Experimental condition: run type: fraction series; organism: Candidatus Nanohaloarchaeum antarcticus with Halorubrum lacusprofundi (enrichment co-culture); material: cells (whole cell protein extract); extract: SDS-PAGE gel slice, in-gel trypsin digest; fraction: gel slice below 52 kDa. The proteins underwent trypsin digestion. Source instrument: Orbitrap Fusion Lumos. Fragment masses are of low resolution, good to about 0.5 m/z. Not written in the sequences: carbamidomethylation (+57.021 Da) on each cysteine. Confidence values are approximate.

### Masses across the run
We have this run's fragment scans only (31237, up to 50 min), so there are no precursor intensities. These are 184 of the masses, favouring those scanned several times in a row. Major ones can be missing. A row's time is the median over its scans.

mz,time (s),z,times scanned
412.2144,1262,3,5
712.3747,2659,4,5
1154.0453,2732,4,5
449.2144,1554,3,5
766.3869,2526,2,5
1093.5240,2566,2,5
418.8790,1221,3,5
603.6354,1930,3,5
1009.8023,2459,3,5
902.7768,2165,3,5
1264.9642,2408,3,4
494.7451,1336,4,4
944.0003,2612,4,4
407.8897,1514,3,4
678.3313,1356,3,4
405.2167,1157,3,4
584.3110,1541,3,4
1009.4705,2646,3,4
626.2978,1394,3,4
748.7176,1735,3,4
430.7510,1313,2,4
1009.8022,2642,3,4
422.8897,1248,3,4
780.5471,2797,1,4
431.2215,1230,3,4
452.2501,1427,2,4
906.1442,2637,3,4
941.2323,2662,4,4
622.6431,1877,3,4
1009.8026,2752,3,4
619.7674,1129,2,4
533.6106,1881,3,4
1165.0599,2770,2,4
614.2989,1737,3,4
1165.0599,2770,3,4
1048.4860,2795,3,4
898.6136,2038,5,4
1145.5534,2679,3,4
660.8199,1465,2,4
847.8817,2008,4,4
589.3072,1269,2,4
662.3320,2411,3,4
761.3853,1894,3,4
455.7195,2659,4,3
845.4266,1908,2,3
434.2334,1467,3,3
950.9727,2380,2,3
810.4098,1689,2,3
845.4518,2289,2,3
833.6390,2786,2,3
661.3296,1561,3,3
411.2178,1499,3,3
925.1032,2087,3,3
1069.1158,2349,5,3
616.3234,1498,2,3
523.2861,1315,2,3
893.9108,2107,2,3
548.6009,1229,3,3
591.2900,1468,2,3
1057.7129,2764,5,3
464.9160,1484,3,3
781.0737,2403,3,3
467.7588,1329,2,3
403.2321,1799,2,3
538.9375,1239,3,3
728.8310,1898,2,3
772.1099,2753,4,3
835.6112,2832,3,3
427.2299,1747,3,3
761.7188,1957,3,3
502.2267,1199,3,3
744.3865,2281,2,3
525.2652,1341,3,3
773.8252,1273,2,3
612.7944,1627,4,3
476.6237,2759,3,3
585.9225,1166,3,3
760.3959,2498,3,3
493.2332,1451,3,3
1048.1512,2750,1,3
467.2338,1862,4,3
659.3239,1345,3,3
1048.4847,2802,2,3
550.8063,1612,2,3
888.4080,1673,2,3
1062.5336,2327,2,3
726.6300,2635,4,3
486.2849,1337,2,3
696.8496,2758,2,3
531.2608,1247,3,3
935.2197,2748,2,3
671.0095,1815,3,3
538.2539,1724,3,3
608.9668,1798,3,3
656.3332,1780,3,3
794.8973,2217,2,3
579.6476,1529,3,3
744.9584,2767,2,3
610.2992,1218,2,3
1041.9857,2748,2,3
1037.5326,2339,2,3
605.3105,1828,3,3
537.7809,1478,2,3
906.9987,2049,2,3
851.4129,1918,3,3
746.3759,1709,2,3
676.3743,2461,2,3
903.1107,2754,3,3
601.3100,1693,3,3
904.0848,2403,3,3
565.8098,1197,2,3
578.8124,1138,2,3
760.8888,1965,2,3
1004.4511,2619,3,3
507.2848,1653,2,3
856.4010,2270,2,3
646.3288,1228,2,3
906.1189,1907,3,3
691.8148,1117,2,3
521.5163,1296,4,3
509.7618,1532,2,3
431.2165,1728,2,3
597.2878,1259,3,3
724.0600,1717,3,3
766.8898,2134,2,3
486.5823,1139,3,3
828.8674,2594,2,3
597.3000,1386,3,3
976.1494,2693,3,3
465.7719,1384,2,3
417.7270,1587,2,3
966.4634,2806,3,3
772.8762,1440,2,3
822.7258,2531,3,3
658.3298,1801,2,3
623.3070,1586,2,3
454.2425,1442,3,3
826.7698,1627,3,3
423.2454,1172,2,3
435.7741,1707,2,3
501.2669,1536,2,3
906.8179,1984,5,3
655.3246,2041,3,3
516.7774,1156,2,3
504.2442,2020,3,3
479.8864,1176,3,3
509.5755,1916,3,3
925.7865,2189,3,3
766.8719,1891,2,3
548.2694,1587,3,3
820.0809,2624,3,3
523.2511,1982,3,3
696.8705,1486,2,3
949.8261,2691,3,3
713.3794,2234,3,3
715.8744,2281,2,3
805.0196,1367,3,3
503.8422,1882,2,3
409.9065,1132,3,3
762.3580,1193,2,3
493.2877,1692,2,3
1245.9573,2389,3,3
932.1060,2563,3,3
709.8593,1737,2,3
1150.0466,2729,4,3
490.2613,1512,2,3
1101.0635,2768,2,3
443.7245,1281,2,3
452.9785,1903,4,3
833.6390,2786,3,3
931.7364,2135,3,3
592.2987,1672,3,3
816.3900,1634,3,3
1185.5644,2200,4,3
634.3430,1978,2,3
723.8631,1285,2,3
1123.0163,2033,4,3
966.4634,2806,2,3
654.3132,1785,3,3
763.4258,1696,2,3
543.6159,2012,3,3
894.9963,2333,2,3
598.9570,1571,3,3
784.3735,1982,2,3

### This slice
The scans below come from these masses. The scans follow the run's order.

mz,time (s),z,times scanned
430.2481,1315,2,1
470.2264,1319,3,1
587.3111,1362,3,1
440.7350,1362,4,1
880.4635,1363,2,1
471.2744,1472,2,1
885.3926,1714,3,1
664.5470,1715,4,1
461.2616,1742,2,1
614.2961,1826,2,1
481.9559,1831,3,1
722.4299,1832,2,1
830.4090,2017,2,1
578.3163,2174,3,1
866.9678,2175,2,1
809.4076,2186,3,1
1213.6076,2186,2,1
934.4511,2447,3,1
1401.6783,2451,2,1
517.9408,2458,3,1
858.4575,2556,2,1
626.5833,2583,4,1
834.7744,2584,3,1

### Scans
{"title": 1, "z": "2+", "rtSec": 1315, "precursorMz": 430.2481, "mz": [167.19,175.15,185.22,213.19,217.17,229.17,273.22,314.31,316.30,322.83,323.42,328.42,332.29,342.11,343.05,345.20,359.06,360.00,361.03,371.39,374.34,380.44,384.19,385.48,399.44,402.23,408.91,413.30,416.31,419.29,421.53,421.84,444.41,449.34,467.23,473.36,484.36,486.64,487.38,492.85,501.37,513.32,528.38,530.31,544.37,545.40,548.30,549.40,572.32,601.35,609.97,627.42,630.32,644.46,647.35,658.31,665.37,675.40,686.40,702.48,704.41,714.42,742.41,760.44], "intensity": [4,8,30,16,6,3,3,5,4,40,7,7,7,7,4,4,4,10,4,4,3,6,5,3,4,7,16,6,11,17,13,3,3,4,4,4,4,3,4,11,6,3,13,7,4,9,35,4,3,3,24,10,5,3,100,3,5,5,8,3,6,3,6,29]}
Putative IDs:
1. VLVESNAK 85%
Fragment assignments:
  332.29 y(3)
  419.29 y(4)
  548.30 y(5)
  647.35 y(6)
  760.44 y(7)
  213.19 b(2)
  528.38 b(5)
  402.23 y(4)-NH3
  530.31 y(5)-H2O
  630.32 y(6)-NH3
  742.41 y(7)-H2O
  185.22 a(2)
  421.53 prec-H2O++
  549.40 y(5) isotope

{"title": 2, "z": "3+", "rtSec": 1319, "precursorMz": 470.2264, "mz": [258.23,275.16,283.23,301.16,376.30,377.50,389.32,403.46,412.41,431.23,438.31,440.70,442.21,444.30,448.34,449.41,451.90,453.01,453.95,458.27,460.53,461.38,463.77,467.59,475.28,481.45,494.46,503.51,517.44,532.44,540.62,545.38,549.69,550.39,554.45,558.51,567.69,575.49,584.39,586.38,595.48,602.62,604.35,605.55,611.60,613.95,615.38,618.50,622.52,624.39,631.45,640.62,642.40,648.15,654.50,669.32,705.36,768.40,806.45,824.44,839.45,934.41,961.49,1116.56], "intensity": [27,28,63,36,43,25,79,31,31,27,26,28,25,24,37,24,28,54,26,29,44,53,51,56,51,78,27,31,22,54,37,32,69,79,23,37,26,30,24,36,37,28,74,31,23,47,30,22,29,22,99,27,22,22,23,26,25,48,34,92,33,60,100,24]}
Putative IDs:
1. FYHHGYEVTQK 99%
Fragment assignments:
  275.16 y(2)
  376.30 y(3)
  475.28 y(4)
  604.35 y(5)
  824.44 y(7)
  961.49 y(8)
  481.45 y(8)++
  549.69 y(9)++
  631.45 y(10)++
  448.34 b(3)
  642.40 b(5)
  403.46 b(6)++
  934.41 b(7)
  467.59 b(7)++
  517.44 b(8)++
  567.69 b(9)++
  258.23 y(2)-NH3
  458.27 y(4)-NH3
  1116.56 b(9)-H2O
  283.23 a(2)

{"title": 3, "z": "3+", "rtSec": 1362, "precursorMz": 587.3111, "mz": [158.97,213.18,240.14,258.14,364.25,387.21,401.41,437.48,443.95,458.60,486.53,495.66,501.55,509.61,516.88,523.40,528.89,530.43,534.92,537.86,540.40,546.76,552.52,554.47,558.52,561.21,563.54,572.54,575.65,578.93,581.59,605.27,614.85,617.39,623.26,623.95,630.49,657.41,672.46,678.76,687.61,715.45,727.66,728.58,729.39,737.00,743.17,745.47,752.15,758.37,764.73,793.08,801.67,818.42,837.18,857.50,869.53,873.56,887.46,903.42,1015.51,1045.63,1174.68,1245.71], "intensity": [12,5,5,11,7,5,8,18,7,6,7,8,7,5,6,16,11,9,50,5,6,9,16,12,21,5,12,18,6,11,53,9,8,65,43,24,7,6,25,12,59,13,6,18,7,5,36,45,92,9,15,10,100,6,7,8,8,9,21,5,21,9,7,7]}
Putative IDs:
1. SAVEKAEGDKQSEIIR 99%
Fragment assignments:
  401.41 y(3)
  530.43 y(4)
  617.39 y(5)
  745.47 y(6)
  873.56 y(7)
  437.48 y(7)++
  1045.63 y(9)
  523.40 y(9)++
  1174.68 y(10)
  1245.71 y(11)
  623.26 y(11)++
  687.61 y(12)++
  458.60 y(12)+++
  752.15 y(13)++
  801.67 y(14)++
  534.92 y(14)+++
  837.18 y(15)++
  558.52 y(15)+++
  158.97 b(2)
  258.14 b(3)
  387.21 b(4)
  715.45 b(7)
  887.46 b(9)
  1015.51 b(10)
  572.54 b(11)++
  737.00 b(14)++
  578.93 y(10)-H2O++
  743.17 y(13)-H2O++
  240.14 b(3)-H2O
  563.54 b(11)-H2O++
  581.59 prec-H2O+++

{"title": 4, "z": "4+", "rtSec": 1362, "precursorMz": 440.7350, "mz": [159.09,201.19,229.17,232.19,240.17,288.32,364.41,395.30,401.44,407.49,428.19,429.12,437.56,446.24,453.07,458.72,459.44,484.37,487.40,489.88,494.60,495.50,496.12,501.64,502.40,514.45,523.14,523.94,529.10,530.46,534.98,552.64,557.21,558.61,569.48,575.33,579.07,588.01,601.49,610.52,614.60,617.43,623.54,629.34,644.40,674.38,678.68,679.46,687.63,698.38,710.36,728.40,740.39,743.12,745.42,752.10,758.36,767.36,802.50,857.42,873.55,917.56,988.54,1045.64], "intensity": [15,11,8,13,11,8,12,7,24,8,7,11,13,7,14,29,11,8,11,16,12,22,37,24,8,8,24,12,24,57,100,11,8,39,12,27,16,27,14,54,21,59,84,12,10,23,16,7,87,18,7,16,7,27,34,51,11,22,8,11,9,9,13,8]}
The same neutral mass as scan 3, in a different charge state and at about the same time. The peaks in common include that scan's y(7), y(7)++, y(9), y(11)++, y(12)++, y(13)++, y(14)+++ and y(15)+++.
Putative IDs:
1. SAVEKAEGDKQSEIIR 99%
Fragment assignments:
  288.32 y(2)
  401.44 y(3)
  530.46 y(4)
  617.43 y(5)
  745.42 y(6)
  873.55 y(7)
  437.56 y(7)++
  988.54 y(8)
  1045.64 y(9)
  588.01 y(10)++
  623.54 y(11)++
  687.63 y(12)++
  752.10 y(13)++
  534.98 y(14)+++
  558.61 y(15)+++
  159.09 b(2)
  514.45 y(9)-H2O++
  240.17 b(3)-H2O
  698.38 b(7)-NH3
  487.40 a(5)

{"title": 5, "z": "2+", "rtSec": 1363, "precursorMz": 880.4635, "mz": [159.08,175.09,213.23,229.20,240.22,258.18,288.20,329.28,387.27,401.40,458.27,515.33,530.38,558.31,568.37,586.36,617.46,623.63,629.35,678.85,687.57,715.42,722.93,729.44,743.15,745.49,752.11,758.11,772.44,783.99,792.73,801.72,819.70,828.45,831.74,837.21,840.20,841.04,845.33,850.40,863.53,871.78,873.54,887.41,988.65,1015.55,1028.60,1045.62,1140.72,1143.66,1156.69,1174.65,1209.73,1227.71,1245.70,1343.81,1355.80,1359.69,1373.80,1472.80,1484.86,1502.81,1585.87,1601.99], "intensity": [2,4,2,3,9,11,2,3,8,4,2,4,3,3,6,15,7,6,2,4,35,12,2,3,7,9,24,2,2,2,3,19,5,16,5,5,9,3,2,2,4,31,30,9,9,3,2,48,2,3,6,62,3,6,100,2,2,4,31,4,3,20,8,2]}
The same neutral mass as scan 3, in a different charge state and at about the same time. Shared peaks include scan 3's y(7), y(9), y(10), y(11), y(12)++, y(13)++, y(14)++ and y(15)++.
Putative IDs:
1. SAVEKAEGDKQSEIIR 99%
Fragment assignments:
  175.09 y(1)
  288.20 y(2)
  401.40 y(3)
  530.38 y(4)
  617.46 y(5)
  745.49 y(6)
  873.54 y(7)
  988.65 y(8)
  1045.62 y(9)
  1174.65 y(10)
  1245.70 y(11)
  1373.80 y(12)
  687.57 y(12)++
  1502.81 y(13)
  752.11 y(13)++
  1601.99 y(14)
  801.72 y(14)++
  837.21 y(15)++
  159.08 b(2)
  258.18 b(3)
  387.27 b(4)
  515.33 b(5)
  586.36 b(6)
  715.42 b(7)
  772.44 b(8)
  887.41 b(9)
  1015.55 b(10)
  1143.66 b(11)
  1359.69 b(13)
  1472.80 b(14)
  1585.87 b(15)
  1028.60 y(9)-NH3
  1156.69 y(10)-H2O
  1227.71 y(11)-H2O
  1355.80 y(12)-H2O
  1484.86 y(13)-H2O
  240.22 b(3)-H2O
  568.37 b(6)-H2O
  558.31 a(6)
  871.78 prec-H2O++

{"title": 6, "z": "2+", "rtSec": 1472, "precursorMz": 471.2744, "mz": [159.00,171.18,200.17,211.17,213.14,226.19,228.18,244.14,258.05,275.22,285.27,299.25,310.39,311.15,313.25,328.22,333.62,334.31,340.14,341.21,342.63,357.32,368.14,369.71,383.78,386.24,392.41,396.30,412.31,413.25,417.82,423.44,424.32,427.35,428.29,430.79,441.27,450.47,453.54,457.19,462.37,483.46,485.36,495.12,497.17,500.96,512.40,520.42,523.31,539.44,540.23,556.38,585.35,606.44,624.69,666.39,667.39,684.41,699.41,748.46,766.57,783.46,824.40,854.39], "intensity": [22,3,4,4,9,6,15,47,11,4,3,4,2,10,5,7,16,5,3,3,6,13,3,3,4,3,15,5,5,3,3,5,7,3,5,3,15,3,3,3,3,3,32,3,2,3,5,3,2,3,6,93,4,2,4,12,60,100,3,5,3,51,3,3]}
Putative IDs:
1. SAVQAGALPK 99%
Fragment assignments:
  244.14 y(2)
  357.32 y(3)
  428.29 y(4)
  485.36 y(5)
  556.38 y(6)
  684.41 y(7)
  783.46 y(8)
  392.41 y(8)++
  159.00 b(2)
  258.05 b(3)
  386.24 b(4)
  457.19 b(5)
  585.35 b(7)
  226.19 y(2)-H2O
  666.39 y(7)-H2O
  667.39 y(7)-NH3
  368.14 b(4)-H2O
  497.17 b(6)-NH3

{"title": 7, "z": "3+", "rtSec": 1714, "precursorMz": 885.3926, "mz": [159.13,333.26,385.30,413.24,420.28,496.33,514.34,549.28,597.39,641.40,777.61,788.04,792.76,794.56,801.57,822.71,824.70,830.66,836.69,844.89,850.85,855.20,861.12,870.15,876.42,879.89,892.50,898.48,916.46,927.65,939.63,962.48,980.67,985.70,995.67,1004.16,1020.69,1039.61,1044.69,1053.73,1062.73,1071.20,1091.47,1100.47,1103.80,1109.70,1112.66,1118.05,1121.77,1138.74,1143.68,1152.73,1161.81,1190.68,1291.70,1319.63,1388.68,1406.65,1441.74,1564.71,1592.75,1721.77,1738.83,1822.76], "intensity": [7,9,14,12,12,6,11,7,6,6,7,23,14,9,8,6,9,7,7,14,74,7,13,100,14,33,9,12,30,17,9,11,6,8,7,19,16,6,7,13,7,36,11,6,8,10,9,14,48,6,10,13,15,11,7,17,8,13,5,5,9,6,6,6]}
Putative IDs:
1. FGAHTTADDPTVYRDDDEVESWK 99%
Fragment assignments:
  333.26 y(2)
  420.28 y(3)
  549.28 y(4)
  777.61 y(6)
  892.50 y(7)
  1441.74 y(11)
  1738.83 y(14)
  870.15 y(14)++
  927.65 y(15)++
  1020.69 y(17)++
  1071.20 y(18)++
  1121.77 y(19)++
  413.24 b(4)
  514.34 b(5)
  801.57 b(8)
  916.46 b(9)
  824.70 b(15)++
  939.63 b(17)++
  1004.16 b(18)++
  1053.73 b(19)++
  1118.05 b(20)++
  1161.81 b(21)++
  1721.77 y(14)-NH3
  861.12 y(14)-H2O++
  1112.66 y(19)-H2O++
  496.33 b(5)-H2O
  597.39 b(6)-H2O
  898.48 b(9)-H2O
  1044.69 b(19)-H2O++
  1152.73 b(21)-H2O++
  385.30 a(4)
  159.13 imm. W

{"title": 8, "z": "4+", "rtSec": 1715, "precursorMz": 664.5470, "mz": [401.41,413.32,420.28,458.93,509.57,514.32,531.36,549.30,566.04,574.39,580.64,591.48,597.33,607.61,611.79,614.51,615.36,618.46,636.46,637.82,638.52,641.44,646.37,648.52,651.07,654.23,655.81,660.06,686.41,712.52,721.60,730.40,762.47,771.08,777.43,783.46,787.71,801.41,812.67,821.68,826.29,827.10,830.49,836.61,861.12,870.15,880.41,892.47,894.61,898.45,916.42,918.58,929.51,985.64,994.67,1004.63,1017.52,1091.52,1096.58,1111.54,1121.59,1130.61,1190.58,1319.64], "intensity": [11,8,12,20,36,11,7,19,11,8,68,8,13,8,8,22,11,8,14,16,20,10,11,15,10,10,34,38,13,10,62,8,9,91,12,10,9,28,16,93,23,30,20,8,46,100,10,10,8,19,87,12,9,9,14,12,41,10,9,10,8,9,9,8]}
Putative IDs:
1. FGAHTTADDPTVYRDDDEVESWK picked at isotope +1 99%
Fragment assignments:
  420.28 y(3)
  549.30 y(4)
  648.52 y(5)
  777.43 y(6)
  892.47 y(7)
  721.60 y(11)++
  771.08 y(12)++
  821.68 y(13)++
  870.15 y(14)++
  580.64 y(14)+++
  1121.59 y(19)++
  413.32 b(4)
  514.32 b(5)
  686.41 b(7)
  801.41 b(8)
  401.41 b(8)++
  916.42 b(9)
  458.93 b(9)++
  607.61 b(12)++
  531.36 y(4)-H2O
  861.12 y(14)-H2O++
  597.33 b(6)-H2O
  783.46 b(8)-H2O
  898.45 b(9)-H2O
  660.06 prec-H2O++++

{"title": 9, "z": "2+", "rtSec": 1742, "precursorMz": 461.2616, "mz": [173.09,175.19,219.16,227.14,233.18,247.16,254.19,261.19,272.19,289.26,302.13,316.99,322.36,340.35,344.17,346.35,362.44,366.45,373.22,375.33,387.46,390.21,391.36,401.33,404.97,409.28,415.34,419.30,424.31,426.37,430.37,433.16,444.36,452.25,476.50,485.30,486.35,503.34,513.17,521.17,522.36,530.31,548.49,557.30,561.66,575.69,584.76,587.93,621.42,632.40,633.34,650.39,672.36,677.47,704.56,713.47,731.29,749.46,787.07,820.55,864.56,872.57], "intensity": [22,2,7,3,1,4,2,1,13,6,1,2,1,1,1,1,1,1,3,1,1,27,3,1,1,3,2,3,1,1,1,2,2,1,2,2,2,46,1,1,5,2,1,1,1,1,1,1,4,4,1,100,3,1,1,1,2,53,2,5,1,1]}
Putative IDs:
1. TAVFLTGGR 99%
Fragment assignments:
  289.26 y(3)
  390.21 y(4)
  503.34 y(5)
  650.39 y(6)
  749.46 y(7)
  820.55 y(8)
  173.09 b(2)
  272.19 b(3)
  419.30 b(4)
  373.22 y(4)-NH3
  485.30 y(5)-H2O
  632.40 y(6)-H2O
  672.36 b(7)-H2O

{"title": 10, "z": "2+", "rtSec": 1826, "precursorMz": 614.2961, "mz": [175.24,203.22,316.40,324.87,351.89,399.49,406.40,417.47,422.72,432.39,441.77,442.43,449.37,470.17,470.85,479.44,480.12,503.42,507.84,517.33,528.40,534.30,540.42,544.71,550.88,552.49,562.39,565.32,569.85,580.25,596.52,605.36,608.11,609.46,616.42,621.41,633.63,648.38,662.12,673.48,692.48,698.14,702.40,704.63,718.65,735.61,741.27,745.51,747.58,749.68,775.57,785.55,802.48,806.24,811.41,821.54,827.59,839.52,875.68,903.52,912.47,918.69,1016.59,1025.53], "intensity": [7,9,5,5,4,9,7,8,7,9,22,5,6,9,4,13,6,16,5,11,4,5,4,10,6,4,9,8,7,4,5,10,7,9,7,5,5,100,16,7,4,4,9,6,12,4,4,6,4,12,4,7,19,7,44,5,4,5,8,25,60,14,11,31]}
Putative IDs:
1. AMLTYPMTSGR 90%
Fragment assignments:
  648.38 y(6)
  324.87 y(6)++
  811.41 y(7)
  406.40 y(7)++
  912.47 y(8)
  1025.53 y(9)
  203.22 b(2)
  580.25 b(5)
  534.30 y(5)-NH3
  562.39 b(5)-H2O
  605.36 prec-H2O++

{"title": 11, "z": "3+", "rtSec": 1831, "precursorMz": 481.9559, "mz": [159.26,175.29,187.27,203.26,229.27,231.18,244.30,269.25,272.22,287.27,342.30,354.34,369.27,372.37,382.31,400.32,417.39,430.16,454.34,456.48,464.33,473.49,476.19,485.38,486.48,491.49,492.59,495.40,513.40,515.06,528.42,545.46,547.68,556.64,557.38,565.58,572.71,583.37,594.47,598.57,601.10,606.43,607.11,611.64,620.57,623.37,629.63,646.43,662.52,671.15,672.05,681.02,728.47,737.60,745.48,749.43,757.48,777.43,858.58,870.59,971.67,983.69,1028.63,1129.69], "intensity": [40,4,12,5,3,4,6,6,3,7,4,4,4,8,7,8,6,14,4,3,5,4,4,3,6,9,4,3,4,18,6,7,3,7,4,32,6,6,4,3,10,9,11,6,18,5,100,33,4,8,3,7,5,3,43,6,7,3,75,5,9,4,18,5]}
Putative IDs:
1. SVGATGILVTKIER 99%
Fragment assignments:
  175.29 y(1)
  417.39 y(3)
  545.46 y(4)
  646.43 y(5)
  745.48 y(6)
  858.58 y(7)
  430.16 y(7)++
  971.67 y(8)
  486.48 y(8)++
  1028.63 y(9)
  515.06 y(9)++
  1129.69 y(10)
  565.58 y(10)++
  601.10 y(11)++
  629.63 y(12)++
  187.27 b(2)
  244.30 b(3)
  728.47 y(6)-NH3
  620.57 y(12)-H2O++
  159.26 a(2)

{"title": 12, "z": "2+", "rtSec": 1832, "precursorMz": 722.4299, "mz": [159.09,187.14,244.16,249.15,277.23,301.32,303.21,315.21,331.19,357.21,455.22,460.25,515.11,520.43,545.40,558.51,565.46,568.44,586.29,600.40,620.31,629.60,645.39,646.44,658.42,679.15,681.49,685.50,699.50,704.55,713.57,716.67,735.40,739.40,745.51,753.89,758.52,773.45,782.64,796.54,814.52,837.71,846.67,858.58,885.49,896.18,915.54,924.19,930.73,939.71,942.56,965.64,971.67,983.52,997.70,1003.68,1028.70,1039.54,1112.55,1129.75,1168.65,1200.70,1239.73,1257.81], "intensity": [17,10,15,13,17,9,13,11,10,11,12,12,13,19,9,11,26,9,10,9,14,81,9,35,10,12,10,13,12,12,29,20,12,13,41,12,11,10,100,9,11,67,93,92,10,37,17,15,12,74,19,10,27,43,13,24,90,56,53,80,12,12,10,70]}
Same neutral mass as scan 11, at another charge and at about the same time. Shared peaks include scan 11's y(6), y(7), y(8), y(9), y(9)++, y(10), y(10)++ and y(12)++.
Putative IDs:
1. SVGATGILVTKIER 99%
Fragment assignments:
  545.40 y(4)
  646.44 y(5)
  745.51 y(6)
  858.58 y(7)
  971.67 y(8)
  1028.70 y(9)
  515.11 y(9)++
  1129.75 y(10)
  565.46 y(10)++
  1200.70 y(11)
  1257.81 y(12)
  629.60 y(12)++
  679.15 y(13)++
  187.14 b(2)
  244.16 b(3)
  315.21 b(4)
  586.29 b(7)
  699.50 b(8)
  455.22 b(6)-H2O
  568.44 b(7)-H2O
  681.49 b(8)-H2O
  159.09 a(2)
  713.57 prec-H2O++

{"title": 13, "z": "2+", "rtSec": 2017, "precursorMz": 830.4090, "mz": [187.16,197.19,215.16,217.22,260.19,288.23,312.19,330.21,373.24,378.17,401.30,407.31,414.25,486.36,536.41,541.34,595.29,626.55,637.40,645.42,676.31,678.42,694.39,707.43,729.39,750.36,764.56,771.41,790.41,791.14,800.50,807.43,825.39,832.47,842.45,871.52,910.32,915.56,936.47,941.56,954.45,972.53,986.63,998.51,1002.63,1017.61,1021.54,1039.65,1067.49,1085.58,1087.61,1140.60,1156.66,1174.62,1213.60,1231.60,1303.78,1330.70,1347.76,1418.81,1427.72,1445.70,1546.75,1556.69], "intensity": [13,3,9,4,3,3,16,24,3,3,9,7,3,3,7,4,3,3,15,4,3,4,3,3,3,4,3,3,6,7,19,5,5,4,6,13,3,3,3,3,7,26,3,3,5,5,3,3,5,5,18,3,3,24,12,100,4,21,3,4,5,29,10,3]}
Putative IDs:
1. ITDVGSDTAYTEFIK 99%
Fragment assignments:
  260.19 y(2)
  407.31 y(3)
  536.41 y(4)
  637.40 y(5)
  800.50 y(6)
  871.52 y(7)
  972.53 y(8)
  1087.61 y(9)
  1174.62 y(10)
  1231.60 y(11)
  1330.70 y(12)
  1445.70 y(13)
  1546.75 y(14)
  215.16 b(2)
  330.21 b(3)
  486.36 b(5)
  954.45 y(8)-H2O
  1156.66 y(10)-H2O
  1213.60 y(11)-H2O
  1427.72 y(13)-H2O
  197.19 b(2)-H2O
  312.19 b(3)-H2O
  771.41 b(8)-H2O
  842.45 b(9)-H2O
  187.16 a(2)
  401.30 a(4)
  832.47 a(9)

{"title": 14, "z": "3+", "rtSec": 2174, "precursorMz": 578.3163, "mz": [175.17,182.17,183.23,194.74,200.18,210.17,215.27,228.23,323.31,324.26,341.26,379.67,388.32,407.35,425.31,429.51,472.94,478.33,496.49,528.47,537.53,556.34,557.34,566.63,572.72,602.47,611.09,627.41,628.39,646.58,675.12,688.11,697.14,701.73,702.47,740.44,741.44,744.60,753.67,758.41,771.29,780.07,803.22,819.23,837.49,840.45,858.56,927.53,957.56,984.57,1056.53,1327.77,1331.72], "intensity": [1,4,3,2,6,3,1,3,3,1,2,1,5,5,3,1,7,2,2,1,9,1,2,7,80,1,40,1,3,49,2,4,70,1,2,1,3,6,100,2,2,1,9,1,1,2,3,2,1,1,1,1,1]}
Putative IDs:
1. QVLTAFESVLAADGRR 99%
Fragment assignments:
  388.32 y(3)
  194.74 y(3)++
  472.94 y(9)++
  537.53 y(10)++
  611.09 y(11)++
  646.58 y(12)++
  697.14 y(13)++
  753.67 y(14)++
  803.22 y(15)++
  228.23 b(2)
  628.39 y(6)-NH3
  741.44 y(7)-NH3
  927.53 y(9)-NH3
  744.60 y(14)-H2O++
  210.17 b(2)-H2O
  858.56 b(8)-H2O
  200.18 a(2)
  572.72 prec-H2O+++

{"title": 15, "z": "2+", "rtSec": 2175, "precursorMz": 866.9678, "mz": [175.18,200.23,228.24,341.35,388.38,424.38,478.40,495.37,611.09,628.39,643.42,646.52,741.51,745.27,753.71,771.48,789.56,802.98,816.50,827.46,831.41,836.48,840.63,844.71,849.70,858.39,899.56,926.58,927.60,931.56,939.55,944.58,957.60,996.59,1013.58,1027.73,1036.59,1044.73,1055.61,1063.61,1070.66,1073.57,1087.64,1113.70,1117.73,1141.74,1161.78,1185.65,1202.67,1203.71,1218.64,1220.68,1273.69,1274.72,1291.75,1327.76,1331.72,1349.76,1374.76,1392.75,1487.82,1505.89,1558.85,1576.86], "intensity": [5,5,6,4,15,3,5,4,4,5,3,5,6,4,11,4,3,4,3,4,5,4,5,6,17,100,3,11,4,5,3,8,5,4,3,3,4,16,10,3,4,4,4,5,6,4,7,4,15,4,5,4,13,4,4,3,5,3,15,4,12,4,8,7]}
Same neutral mass as scan 14, in a different charge state and at about the same time. The peaks in common include that scan's b(2), y(3), y(11)++, y(12)++, y(14)++ and y(15)++.
Putative IDs:
1. QVLTAFESVLAADGRR 99%
Fragment assignments:
  175.18 y(1)
  388.38 y(3)
  944.58 y(9)
  1073.57 y(10)
  1220.68 y(11)
  611.09 y(11)++
  1291.75 y(12)
  646.52 y(12)++
  1392.75 y(13)
  1505.89 y(14)
  753.71 y(14)++
  802.98 y(15)++
  228.24 b(2)
  341.35 b(3)
  789.56 b(7)
  1558.85 b(15)
  628.39 y(6)-NH3
  741.51 y(7)-NH3
  840.63 y(8)-NH3
  926.58 y(9)-H2O
  1055.61 y(10)-H2O
  1273.69 y(12)-H2O
  1487.82 y(14)-H2O
  424.38 b(4)-H2O
  495.37 b(5)-H2O
  643.42 b(6)-NH3
  771.48 b(7)-H2O
  957.60 b(9)-H2O
  1070.66 b(10)-H2O
  1141.74 b(11)-H2O
  1327.76 b(13)-H2O
  200.23 a(2)
  1202.67 y(11)-H2O or a(12)
  1374.76 y(13)-H2O or a(14)
  858.39 prec-H2O++

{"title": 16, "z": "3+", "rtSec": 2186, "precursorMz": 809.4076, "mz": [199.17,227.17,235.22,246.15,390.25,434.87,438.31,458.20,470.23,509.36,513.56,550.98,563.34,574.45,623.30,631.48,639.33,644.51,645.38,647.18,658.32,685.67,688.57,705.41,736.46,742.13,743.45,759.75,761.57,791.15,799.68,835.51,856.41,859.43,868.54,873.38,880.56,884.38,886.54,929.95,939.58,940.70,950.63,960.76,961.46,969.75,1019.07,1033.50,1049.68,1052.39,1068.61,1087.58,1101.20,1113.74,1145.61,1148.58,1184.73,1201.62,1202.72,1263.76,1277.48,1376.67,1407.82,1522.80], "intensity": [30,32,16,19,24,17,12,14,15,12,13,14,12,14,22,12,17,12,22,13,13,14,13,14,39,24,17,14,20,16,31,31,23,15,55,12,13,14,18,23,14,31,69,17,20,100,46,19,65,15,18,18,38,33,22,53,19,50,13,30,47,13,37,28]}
Putative IDs:
1. LLYVGNEDDGSDVVDVLNAYKK 99%
Fragment assignments:
  438.31 y(3)
  509.36 y(4)
  623.30 y(5)
  736.46 y(6)
  835.51 y(7)
  950.63 y(8)
  1049.68 y(9)
  1148.58 y(10)
  1263.76 y(11)
  1407.82 y(13)
  470.23 y(13)+++
  1522.80 y(14)
  884.38 y(16)++
  940.70 y(17)++
  969.75 y(18)++
  1019.07 y(19)++
  227.17 b(2)
  390.25 b(3)
  886.54 b(8)-H2O
  199.17 a(2)

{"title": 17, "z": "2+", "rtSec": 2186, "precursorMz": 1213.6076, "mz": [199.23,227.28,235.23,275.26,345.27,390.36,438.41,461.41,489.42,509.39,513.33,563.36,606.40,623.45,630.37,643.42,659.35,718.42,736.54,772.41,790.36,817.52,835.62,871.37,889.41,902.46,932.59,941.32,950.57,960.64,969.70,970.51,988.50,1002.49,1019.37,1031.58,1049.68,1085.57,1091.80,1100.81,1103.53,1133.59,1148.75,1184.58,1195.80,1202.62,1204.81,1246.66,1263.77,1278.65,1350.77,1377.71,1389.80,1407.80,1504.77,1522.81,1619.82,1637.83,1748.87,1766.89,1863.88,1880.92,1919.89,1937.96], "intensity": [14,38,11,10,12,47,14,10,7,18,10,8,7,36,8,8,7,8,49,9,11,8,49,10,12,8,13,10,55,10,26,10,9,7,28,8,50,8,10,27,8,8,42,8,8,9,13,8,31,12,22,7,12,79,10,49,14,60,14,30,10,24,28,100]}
Same neutral mass as scan 16, at another charge and at about the same time. Shared peaks include that scan's y(7), y(8), y(9), y(10), y(11), y(13), y(14) and y(18)++.
Putative IDs:
1. LLYVGNEDDGSDVVDVLNAYKK 99%
Fragment assignments:
  275.26 y(2)
  438.41 y(3)
  509.39 y(4)
  623.45 y(5)
  736.54 y(6)
  835.62 y(7)
  950.57 y(8)
  1049.68 y(9)
  1148.75 y(10)
  1263.77 y(11)
  1350.77 y(12)
  1407.80 y(13)
  1522.81 y(14)
  1637.83 y(15)
  1766.89 y(16)
  1880.92 y(17)
  941.32 y(17)++
  1937.96 y(18)
  969.70 y(18)++
  1100.81 y(20)++
  227.28 b(2)
  390.36 b(3)
  489.42 b(4)
  1278.65 b(12)
  1377.71 b(13)
  606.40 y(5)-NH3
  718.42 y(6)-H2O
  817.52 y(7)-H2O
  932.59 y(8)-H2O
  1031.58 y(9)-H2O
  1246.66 y(11)-NH3
  1389.80 y(13)-H2O
  1504.77 y(14)-H2O
  1619.82 y(15)-H2O
  1748.87 y(16)-H2O
  1863.88 y(17)-NH3
  1919.89 y(18)-H2O
  960.64 y(18)-H2O++
  1091.80 y(20)-H2O++
  643.42 b(6)-NH3
  772.41 b(7)-NH3
  1002.49 b(9)-NH3
  199.23 a(2)
  461.41 a(4)
  1019.37 y(19)++ or b(9)
  1204.81 prec-H2O++

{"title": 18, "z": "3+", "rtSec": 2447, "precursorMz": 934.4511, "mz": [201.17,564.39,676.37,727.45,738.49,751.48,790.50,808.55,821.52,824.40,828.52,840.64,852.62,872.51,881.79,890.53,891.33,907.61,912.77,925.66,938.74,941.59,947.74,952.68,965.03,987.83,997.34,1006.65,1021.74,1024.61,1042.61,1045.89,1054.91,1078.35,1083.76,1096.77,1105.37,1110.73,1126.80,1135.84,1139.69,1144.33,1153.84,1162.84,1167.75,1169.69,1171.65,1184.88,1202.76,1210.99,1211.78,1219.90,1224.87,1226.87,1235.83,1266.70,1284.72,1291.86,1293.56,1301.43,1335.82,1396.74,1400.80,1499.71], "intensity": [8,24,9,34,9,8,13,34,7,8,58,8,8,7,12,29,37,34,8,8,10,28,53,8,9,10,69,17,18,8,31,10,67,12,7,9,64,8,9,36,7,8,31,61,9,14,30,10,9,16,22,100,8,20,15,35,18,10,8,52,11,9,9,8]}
Putative IDs:
1. EAYDNTDVNPRELLETLTYGGFQR 99%
Fragment assignments:
  564.39 y(5)
  727.45 y(6)
  828.52 y(7)
  941.59 y(8)
  1042.61 y(9)
  1171.65 y(10)
  1284.72 y(11)
  947.74 y(16)++
  997.34 y(17)++
  1054.91 y(18)++
  1105.37 y(19)++
  1219.90 y(21)++
  1301.43 y(22)++
  201.17 b(2)
  987.83 b(17)++
  1024.61 y(9)-H2O
  1266.70 y(11)-H2O
  881.79 y(15)-H2O++
  938.74 y(16)-H2O++
  676.37 b(6)-H2O
  1499.71 b(13)-H2O
  1110.73 b(19)-H2O++
  1167.75 b(21)-H2O++
  890.53 y(15)++ or b(8)-H2O

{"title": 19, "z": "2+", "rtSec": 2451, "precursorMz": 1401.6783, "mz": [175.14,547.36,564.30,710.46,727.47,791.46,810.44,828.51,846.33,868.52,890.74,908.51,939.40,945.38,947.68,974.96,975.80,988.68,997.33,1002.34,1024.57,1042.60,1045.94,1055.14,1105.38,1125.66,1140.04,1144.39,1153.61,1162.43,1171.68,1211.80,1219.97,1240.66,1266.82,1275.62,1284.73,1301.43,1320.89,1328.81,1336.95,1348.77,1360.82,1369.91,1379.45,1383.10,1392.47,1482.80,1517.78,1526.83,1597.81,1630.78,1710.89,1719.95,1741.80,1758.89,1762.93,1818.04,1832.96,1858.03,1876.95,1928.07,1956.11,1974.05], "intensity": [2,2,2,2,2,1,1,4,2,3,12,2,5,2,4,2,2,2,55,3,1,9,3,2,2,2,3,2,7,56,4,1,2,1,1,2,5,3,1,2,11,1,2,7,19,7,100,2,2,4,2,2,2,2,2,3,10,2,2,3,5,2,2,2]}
Putative IDs:
1. EAYDNTDVNPRELLETLTYGGFQR picked at isotope +1 99%
Fragment assignments:
  175.14 y(1)
  564.30 y(5)
  727.47 y(6)
  828.51 y(7)
  1042.60 y(9)
  1171.68 y(10)
  1284.73 y(11)
  1526.83 y(13)
  890.74 y(15)++
  947.68 y(16)++
  997.33 y(17)++
  1105.38 y(19)++
  1162.43 y(20)++
  1301.43 y(22)++
  1336.95 y(23)++
  1275.62 b(11)
  1517.78 b(13)
  1630.78 b(14)
  1974.05 b(17)
  1153.61 y(10)-H2O
  1762.93 y(15)-NH3
  1876.95 y(16)-NH3
  1392.47 prec-H2O++

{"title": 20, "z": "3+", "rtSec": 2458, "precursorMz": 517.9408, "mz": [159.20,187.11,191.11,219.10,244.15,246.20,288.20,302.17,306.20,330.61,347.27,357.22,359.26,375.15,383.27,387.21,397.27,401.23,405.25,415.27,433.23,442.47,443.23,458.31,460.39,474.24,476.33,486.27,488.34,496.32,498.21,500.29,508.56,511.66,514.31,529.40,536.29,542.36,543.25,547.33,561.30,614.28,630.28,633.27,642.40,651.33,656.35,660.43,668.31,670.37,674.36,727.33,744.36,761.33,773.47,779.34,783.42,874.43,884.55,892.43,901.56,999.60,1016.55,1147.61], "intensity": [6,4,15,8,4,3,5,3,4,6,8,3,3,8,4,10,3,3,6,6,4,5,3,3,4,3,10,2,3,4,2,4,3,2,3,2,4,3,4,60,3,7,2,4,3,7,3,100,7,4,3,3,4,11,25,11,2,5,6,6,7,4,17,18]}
Putative IDs:
1. AFSVMDQIIAETVK 99%
Fragment assignments:
  246.20 y(2)
  347.27 y(3)
  476.33 y(4)
  547.33 y(5)
  660.43 y(6)
  773.47 y(7)
  901.56 y(8)
  1016.55 y(9)
  1147.61 y(10)
  219.10 b(2)
  306.20 b(3)
  405.25 b(4)
  536.29 b(5)
  651.33 b(6)
  779.34 b(7)
  892.43 b(8)
  458.31 y(4)-H2O
  529.40 y(5)-H2O
  642.40 y(6)-H2O
  884.55 y(8)-NH3
  999.60 y(9)-NH3
  288.20 b(3)-H2O
  633.27 b(6)-H2O
  761.33 b(7)-H2O
  874.43 b(8)-H2O
  191.11 a(2)
  387.21 b(4)-H2O or y(7)++

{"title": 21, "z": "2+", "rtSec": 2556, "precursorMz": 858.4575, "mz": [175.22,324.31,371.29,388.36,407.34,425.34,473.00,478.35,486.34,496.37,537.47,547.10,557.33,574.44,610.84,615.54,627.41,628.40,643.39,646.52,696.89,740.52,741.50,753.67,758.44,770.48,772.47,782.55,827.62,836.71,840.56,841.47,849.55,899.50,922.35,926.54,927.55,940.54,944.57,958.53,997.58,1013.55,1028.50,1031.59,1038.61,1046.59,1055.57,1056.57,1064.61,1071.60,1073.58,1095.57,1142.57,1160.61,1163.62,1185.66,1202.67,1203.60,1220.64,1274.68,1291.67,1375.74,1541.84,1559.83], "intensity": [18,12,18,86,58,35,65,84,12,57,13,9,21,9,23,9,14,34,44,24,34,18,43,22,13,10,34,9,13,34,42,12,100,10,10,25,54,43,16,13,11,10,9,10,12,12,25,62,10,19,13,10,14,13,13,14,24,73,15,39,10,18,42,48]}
Compared with scan 15, the neutral mass is about 17.02 Da lighter. The peaks in common include that scan's y(3), y(9), y(10), y(11), y(11)++, y(12), y(12)++ and y(14)++. Shifted by that mass: that scan's b(3) to 324.31, b(7) to 772.47, b(15) to 1541.84.
Putative IDs:
1. [Gln->pyro-Glu]-QVLTAFESVLAADGRR 99%
Fragment assignments:
  175.22 y(1)
  388.36 y(3)
  574.44 y(5)
  758.44 y(7)
  944.57 y(9)
  473.00 y(9)++
  1073.58 y(10)
  537.47 y(10)++
  1220.64 y(11)
  610.84 y(11)++
  1291.67 y(12)
  646.52 y(12)++
  696.89 y(13)++
  753.67 y(14)++
  324.31 b(3)
  425.34 b(4)
  496.37 b(5)
  643.39 b(6)
  772.47 b(7)
  958.53 b(9)
  1071.60 b(10)
  1142.57 b(11)
  1541.84 b(15)
  371.29 y(3)-NH3
  486.34 y(4)-NH3
  557.33 y(5)-NH3
  627.41 y(6)-H2O
  628.40 y(6)-NH3
  740.52 y(7)-H2O
  741.50 y(7)-NH3
  840.56 y(8)-NH3
  926.54 y(9)-H2O
  927.55 y(9)-NH3
  1055.57 y(10)-H2O
  1056.57 y(10)-NH3
  1202.67 y(11)-H2O
  1274.68 y(12)-NH3
  1375.74 y(13)-NH3
  407.34 b(4)-H2O
  478.35 b(5)-H2O
  940.54 b(9)-H2O
  849.55 prec-H2O++

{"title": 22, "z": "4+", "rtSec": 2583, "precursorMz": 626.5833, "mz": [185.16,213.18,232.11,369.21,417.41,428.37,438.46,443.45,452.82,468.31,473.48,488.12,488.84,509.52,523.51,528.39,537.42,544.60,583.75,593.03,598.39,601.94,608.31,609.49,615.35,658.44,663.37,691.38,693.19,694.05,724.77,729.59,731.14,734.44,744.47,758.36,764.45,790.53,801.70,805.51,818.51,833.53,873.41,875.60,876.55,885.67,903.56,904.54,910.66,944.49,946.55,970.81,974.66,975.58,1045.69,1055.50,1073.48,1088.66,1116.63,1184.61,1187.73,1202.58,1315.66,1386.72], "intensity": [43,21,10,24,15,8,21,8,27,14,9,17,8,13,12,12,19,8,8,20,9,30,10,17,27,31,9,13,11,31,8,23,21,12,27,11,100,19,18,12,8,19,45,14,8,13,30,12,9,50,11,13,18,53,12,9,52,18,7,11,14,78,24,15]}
Putative IDs:
1. VIVGGHGLGLAAAAIEEAEEFVHGR picked at isotope +1 99%
Fragment assignments:
  232.11 y(2)
  369.21 y(3)
  468.31 y(4)
  615.35 y(5)
  744.47 y(6)
  873.41 y(7)
  944.49 y(8)
  1073.48 y(9)
  537.42 y(9)++
  1202.58 y(10)
  601.94 y(10)++
  1315.66 y(11)
  658.44 y(11)++
  1386.72 y(12)
  694.05 y(12)++
  729.59 y(13)++
  885.67 y(17)++
  970.81 y(19)++
  731.14 y(22)+++
  764.45 y(23)+++
  213.18 b(2)
  790.53 b(9)
  903.56 b(10)
  974.66 b(11)
  1045.69 b(12)
  523.51 b(12)++
  1116.63 b(13)
  1187.73 b(14)
  428.37 y(7)-H2O++
  1055.50 y(9)-H2O
  1184.61 y(10)-H2O
  185.16 a(2)
  875.60 a(10)
  904.54 b(10) isotope

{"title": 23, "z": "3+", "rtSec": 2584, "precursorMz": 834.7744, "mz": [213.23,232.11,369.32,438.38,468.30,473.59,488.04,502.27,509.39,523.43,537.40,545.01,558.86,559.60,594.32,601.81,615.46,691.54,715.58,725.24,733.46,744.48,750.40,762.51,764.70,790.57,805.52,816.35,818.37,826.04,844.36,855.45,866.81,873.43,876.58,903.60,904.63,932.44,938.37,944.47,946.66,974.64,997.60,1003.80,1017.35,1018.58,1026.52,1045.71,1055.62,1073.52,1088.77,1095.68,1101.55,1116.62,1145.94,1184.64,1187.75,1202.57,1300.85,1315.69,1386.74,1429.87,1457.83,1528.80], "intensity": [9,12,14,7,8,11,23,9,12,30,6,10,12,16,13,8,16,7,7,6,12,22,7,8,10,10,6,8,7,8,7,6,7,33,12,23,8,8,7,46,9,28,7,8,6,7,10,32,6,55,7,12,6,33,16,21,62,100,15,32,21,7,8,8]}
Putative IDs:
1. VIVGGHGLGLAAAAIEEAEEFVHGR 99%
Fragment assignments:
  232.11 y(2)
  468.30 y(4)
  615.46 y(5)
  744.48 y(6)
  873.43 y(7)
  944.47 y(8)
  1073.52 y(9)
  537.40 y(9)++
  1202.57 y(10)
  601.81 y(10)++
  1315.69 y(11)
  1386.74 y(12)
  1457.83 y(13)
  1528.80 y(14)
  1145.94 y(23)++
  213.23 b(2)
  733.46 b(8)
  790.57 b(9)
  903.60 b(10)
  974.64 b(11)
  488.04 b(11)++
  1045.71 b(12)
  523.43 b(12)++
  1116.62 b(13)
  558.86 b(13)++
  1187.75 b(14)
  594.32 b(14)++
  1300.85 b(15)
  1429.87 b(16)
  855.45 y(7)-H2O
  1055.62 y(9)-H2O
  1184.64 y(10)-H2O
  876.58 y(17)-H2O++
  762.51 a(9)
  946.66 a(11)
  369.32 b(4) or y(3)
  904.63 b(10) isotope

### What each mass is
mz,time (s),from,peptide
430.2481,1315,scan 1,VLVESNAK
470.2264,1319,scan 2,FYHHGYEVTQK
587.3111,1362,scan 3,SAVEKAEGDKQSEIIR
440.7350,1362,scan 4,SAVEKAEGDKQSEIIR
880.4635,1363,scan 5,SAVEKAEGDKQSEIIR
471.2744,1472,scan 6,SAVQAGALPK
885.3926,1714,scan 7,FGAHTTADDPTVYRDDDEVESWK
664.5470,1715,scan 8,FGAHTTADDPTVYRDDDEVESWK picked at isotope +1
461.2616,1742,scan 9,TAVFLTGGR
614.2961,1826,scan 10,AMLTYPMTSGR
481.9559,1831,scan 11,SVGATGILVTKIER
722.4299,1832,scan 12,SVGATGILVTKIER
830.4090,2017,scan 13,ITDVGSDTAYTEFIK
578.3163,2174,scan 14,QVLTAFESVLAADGRR
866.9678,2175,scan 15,QVLTAFESVLAADGRR
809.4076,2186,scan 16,LLYVGNEDDGSDVVDVLNAYKK
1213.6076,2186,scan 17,LLYVGNEDDGSDVVDVLNAYKK
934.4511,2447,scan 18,EAYDNTDVNPRELLETLTYGGFQR
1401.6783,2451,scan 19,EAYDNTDVNPRELLETLTYGGFQR picked at isotope +1
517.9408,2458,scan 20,AFSVMDQIIAETVK
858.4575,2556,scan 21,[Gln->pyro-Glu]-QVLTAFESVLAADGRR
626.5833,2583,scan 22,VIVGGHGLGLAAAAIEEAEEFVHGR picked at isotope +1
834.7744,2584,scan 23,VIVGGHGLGLAAAAIEEAEEFVHGR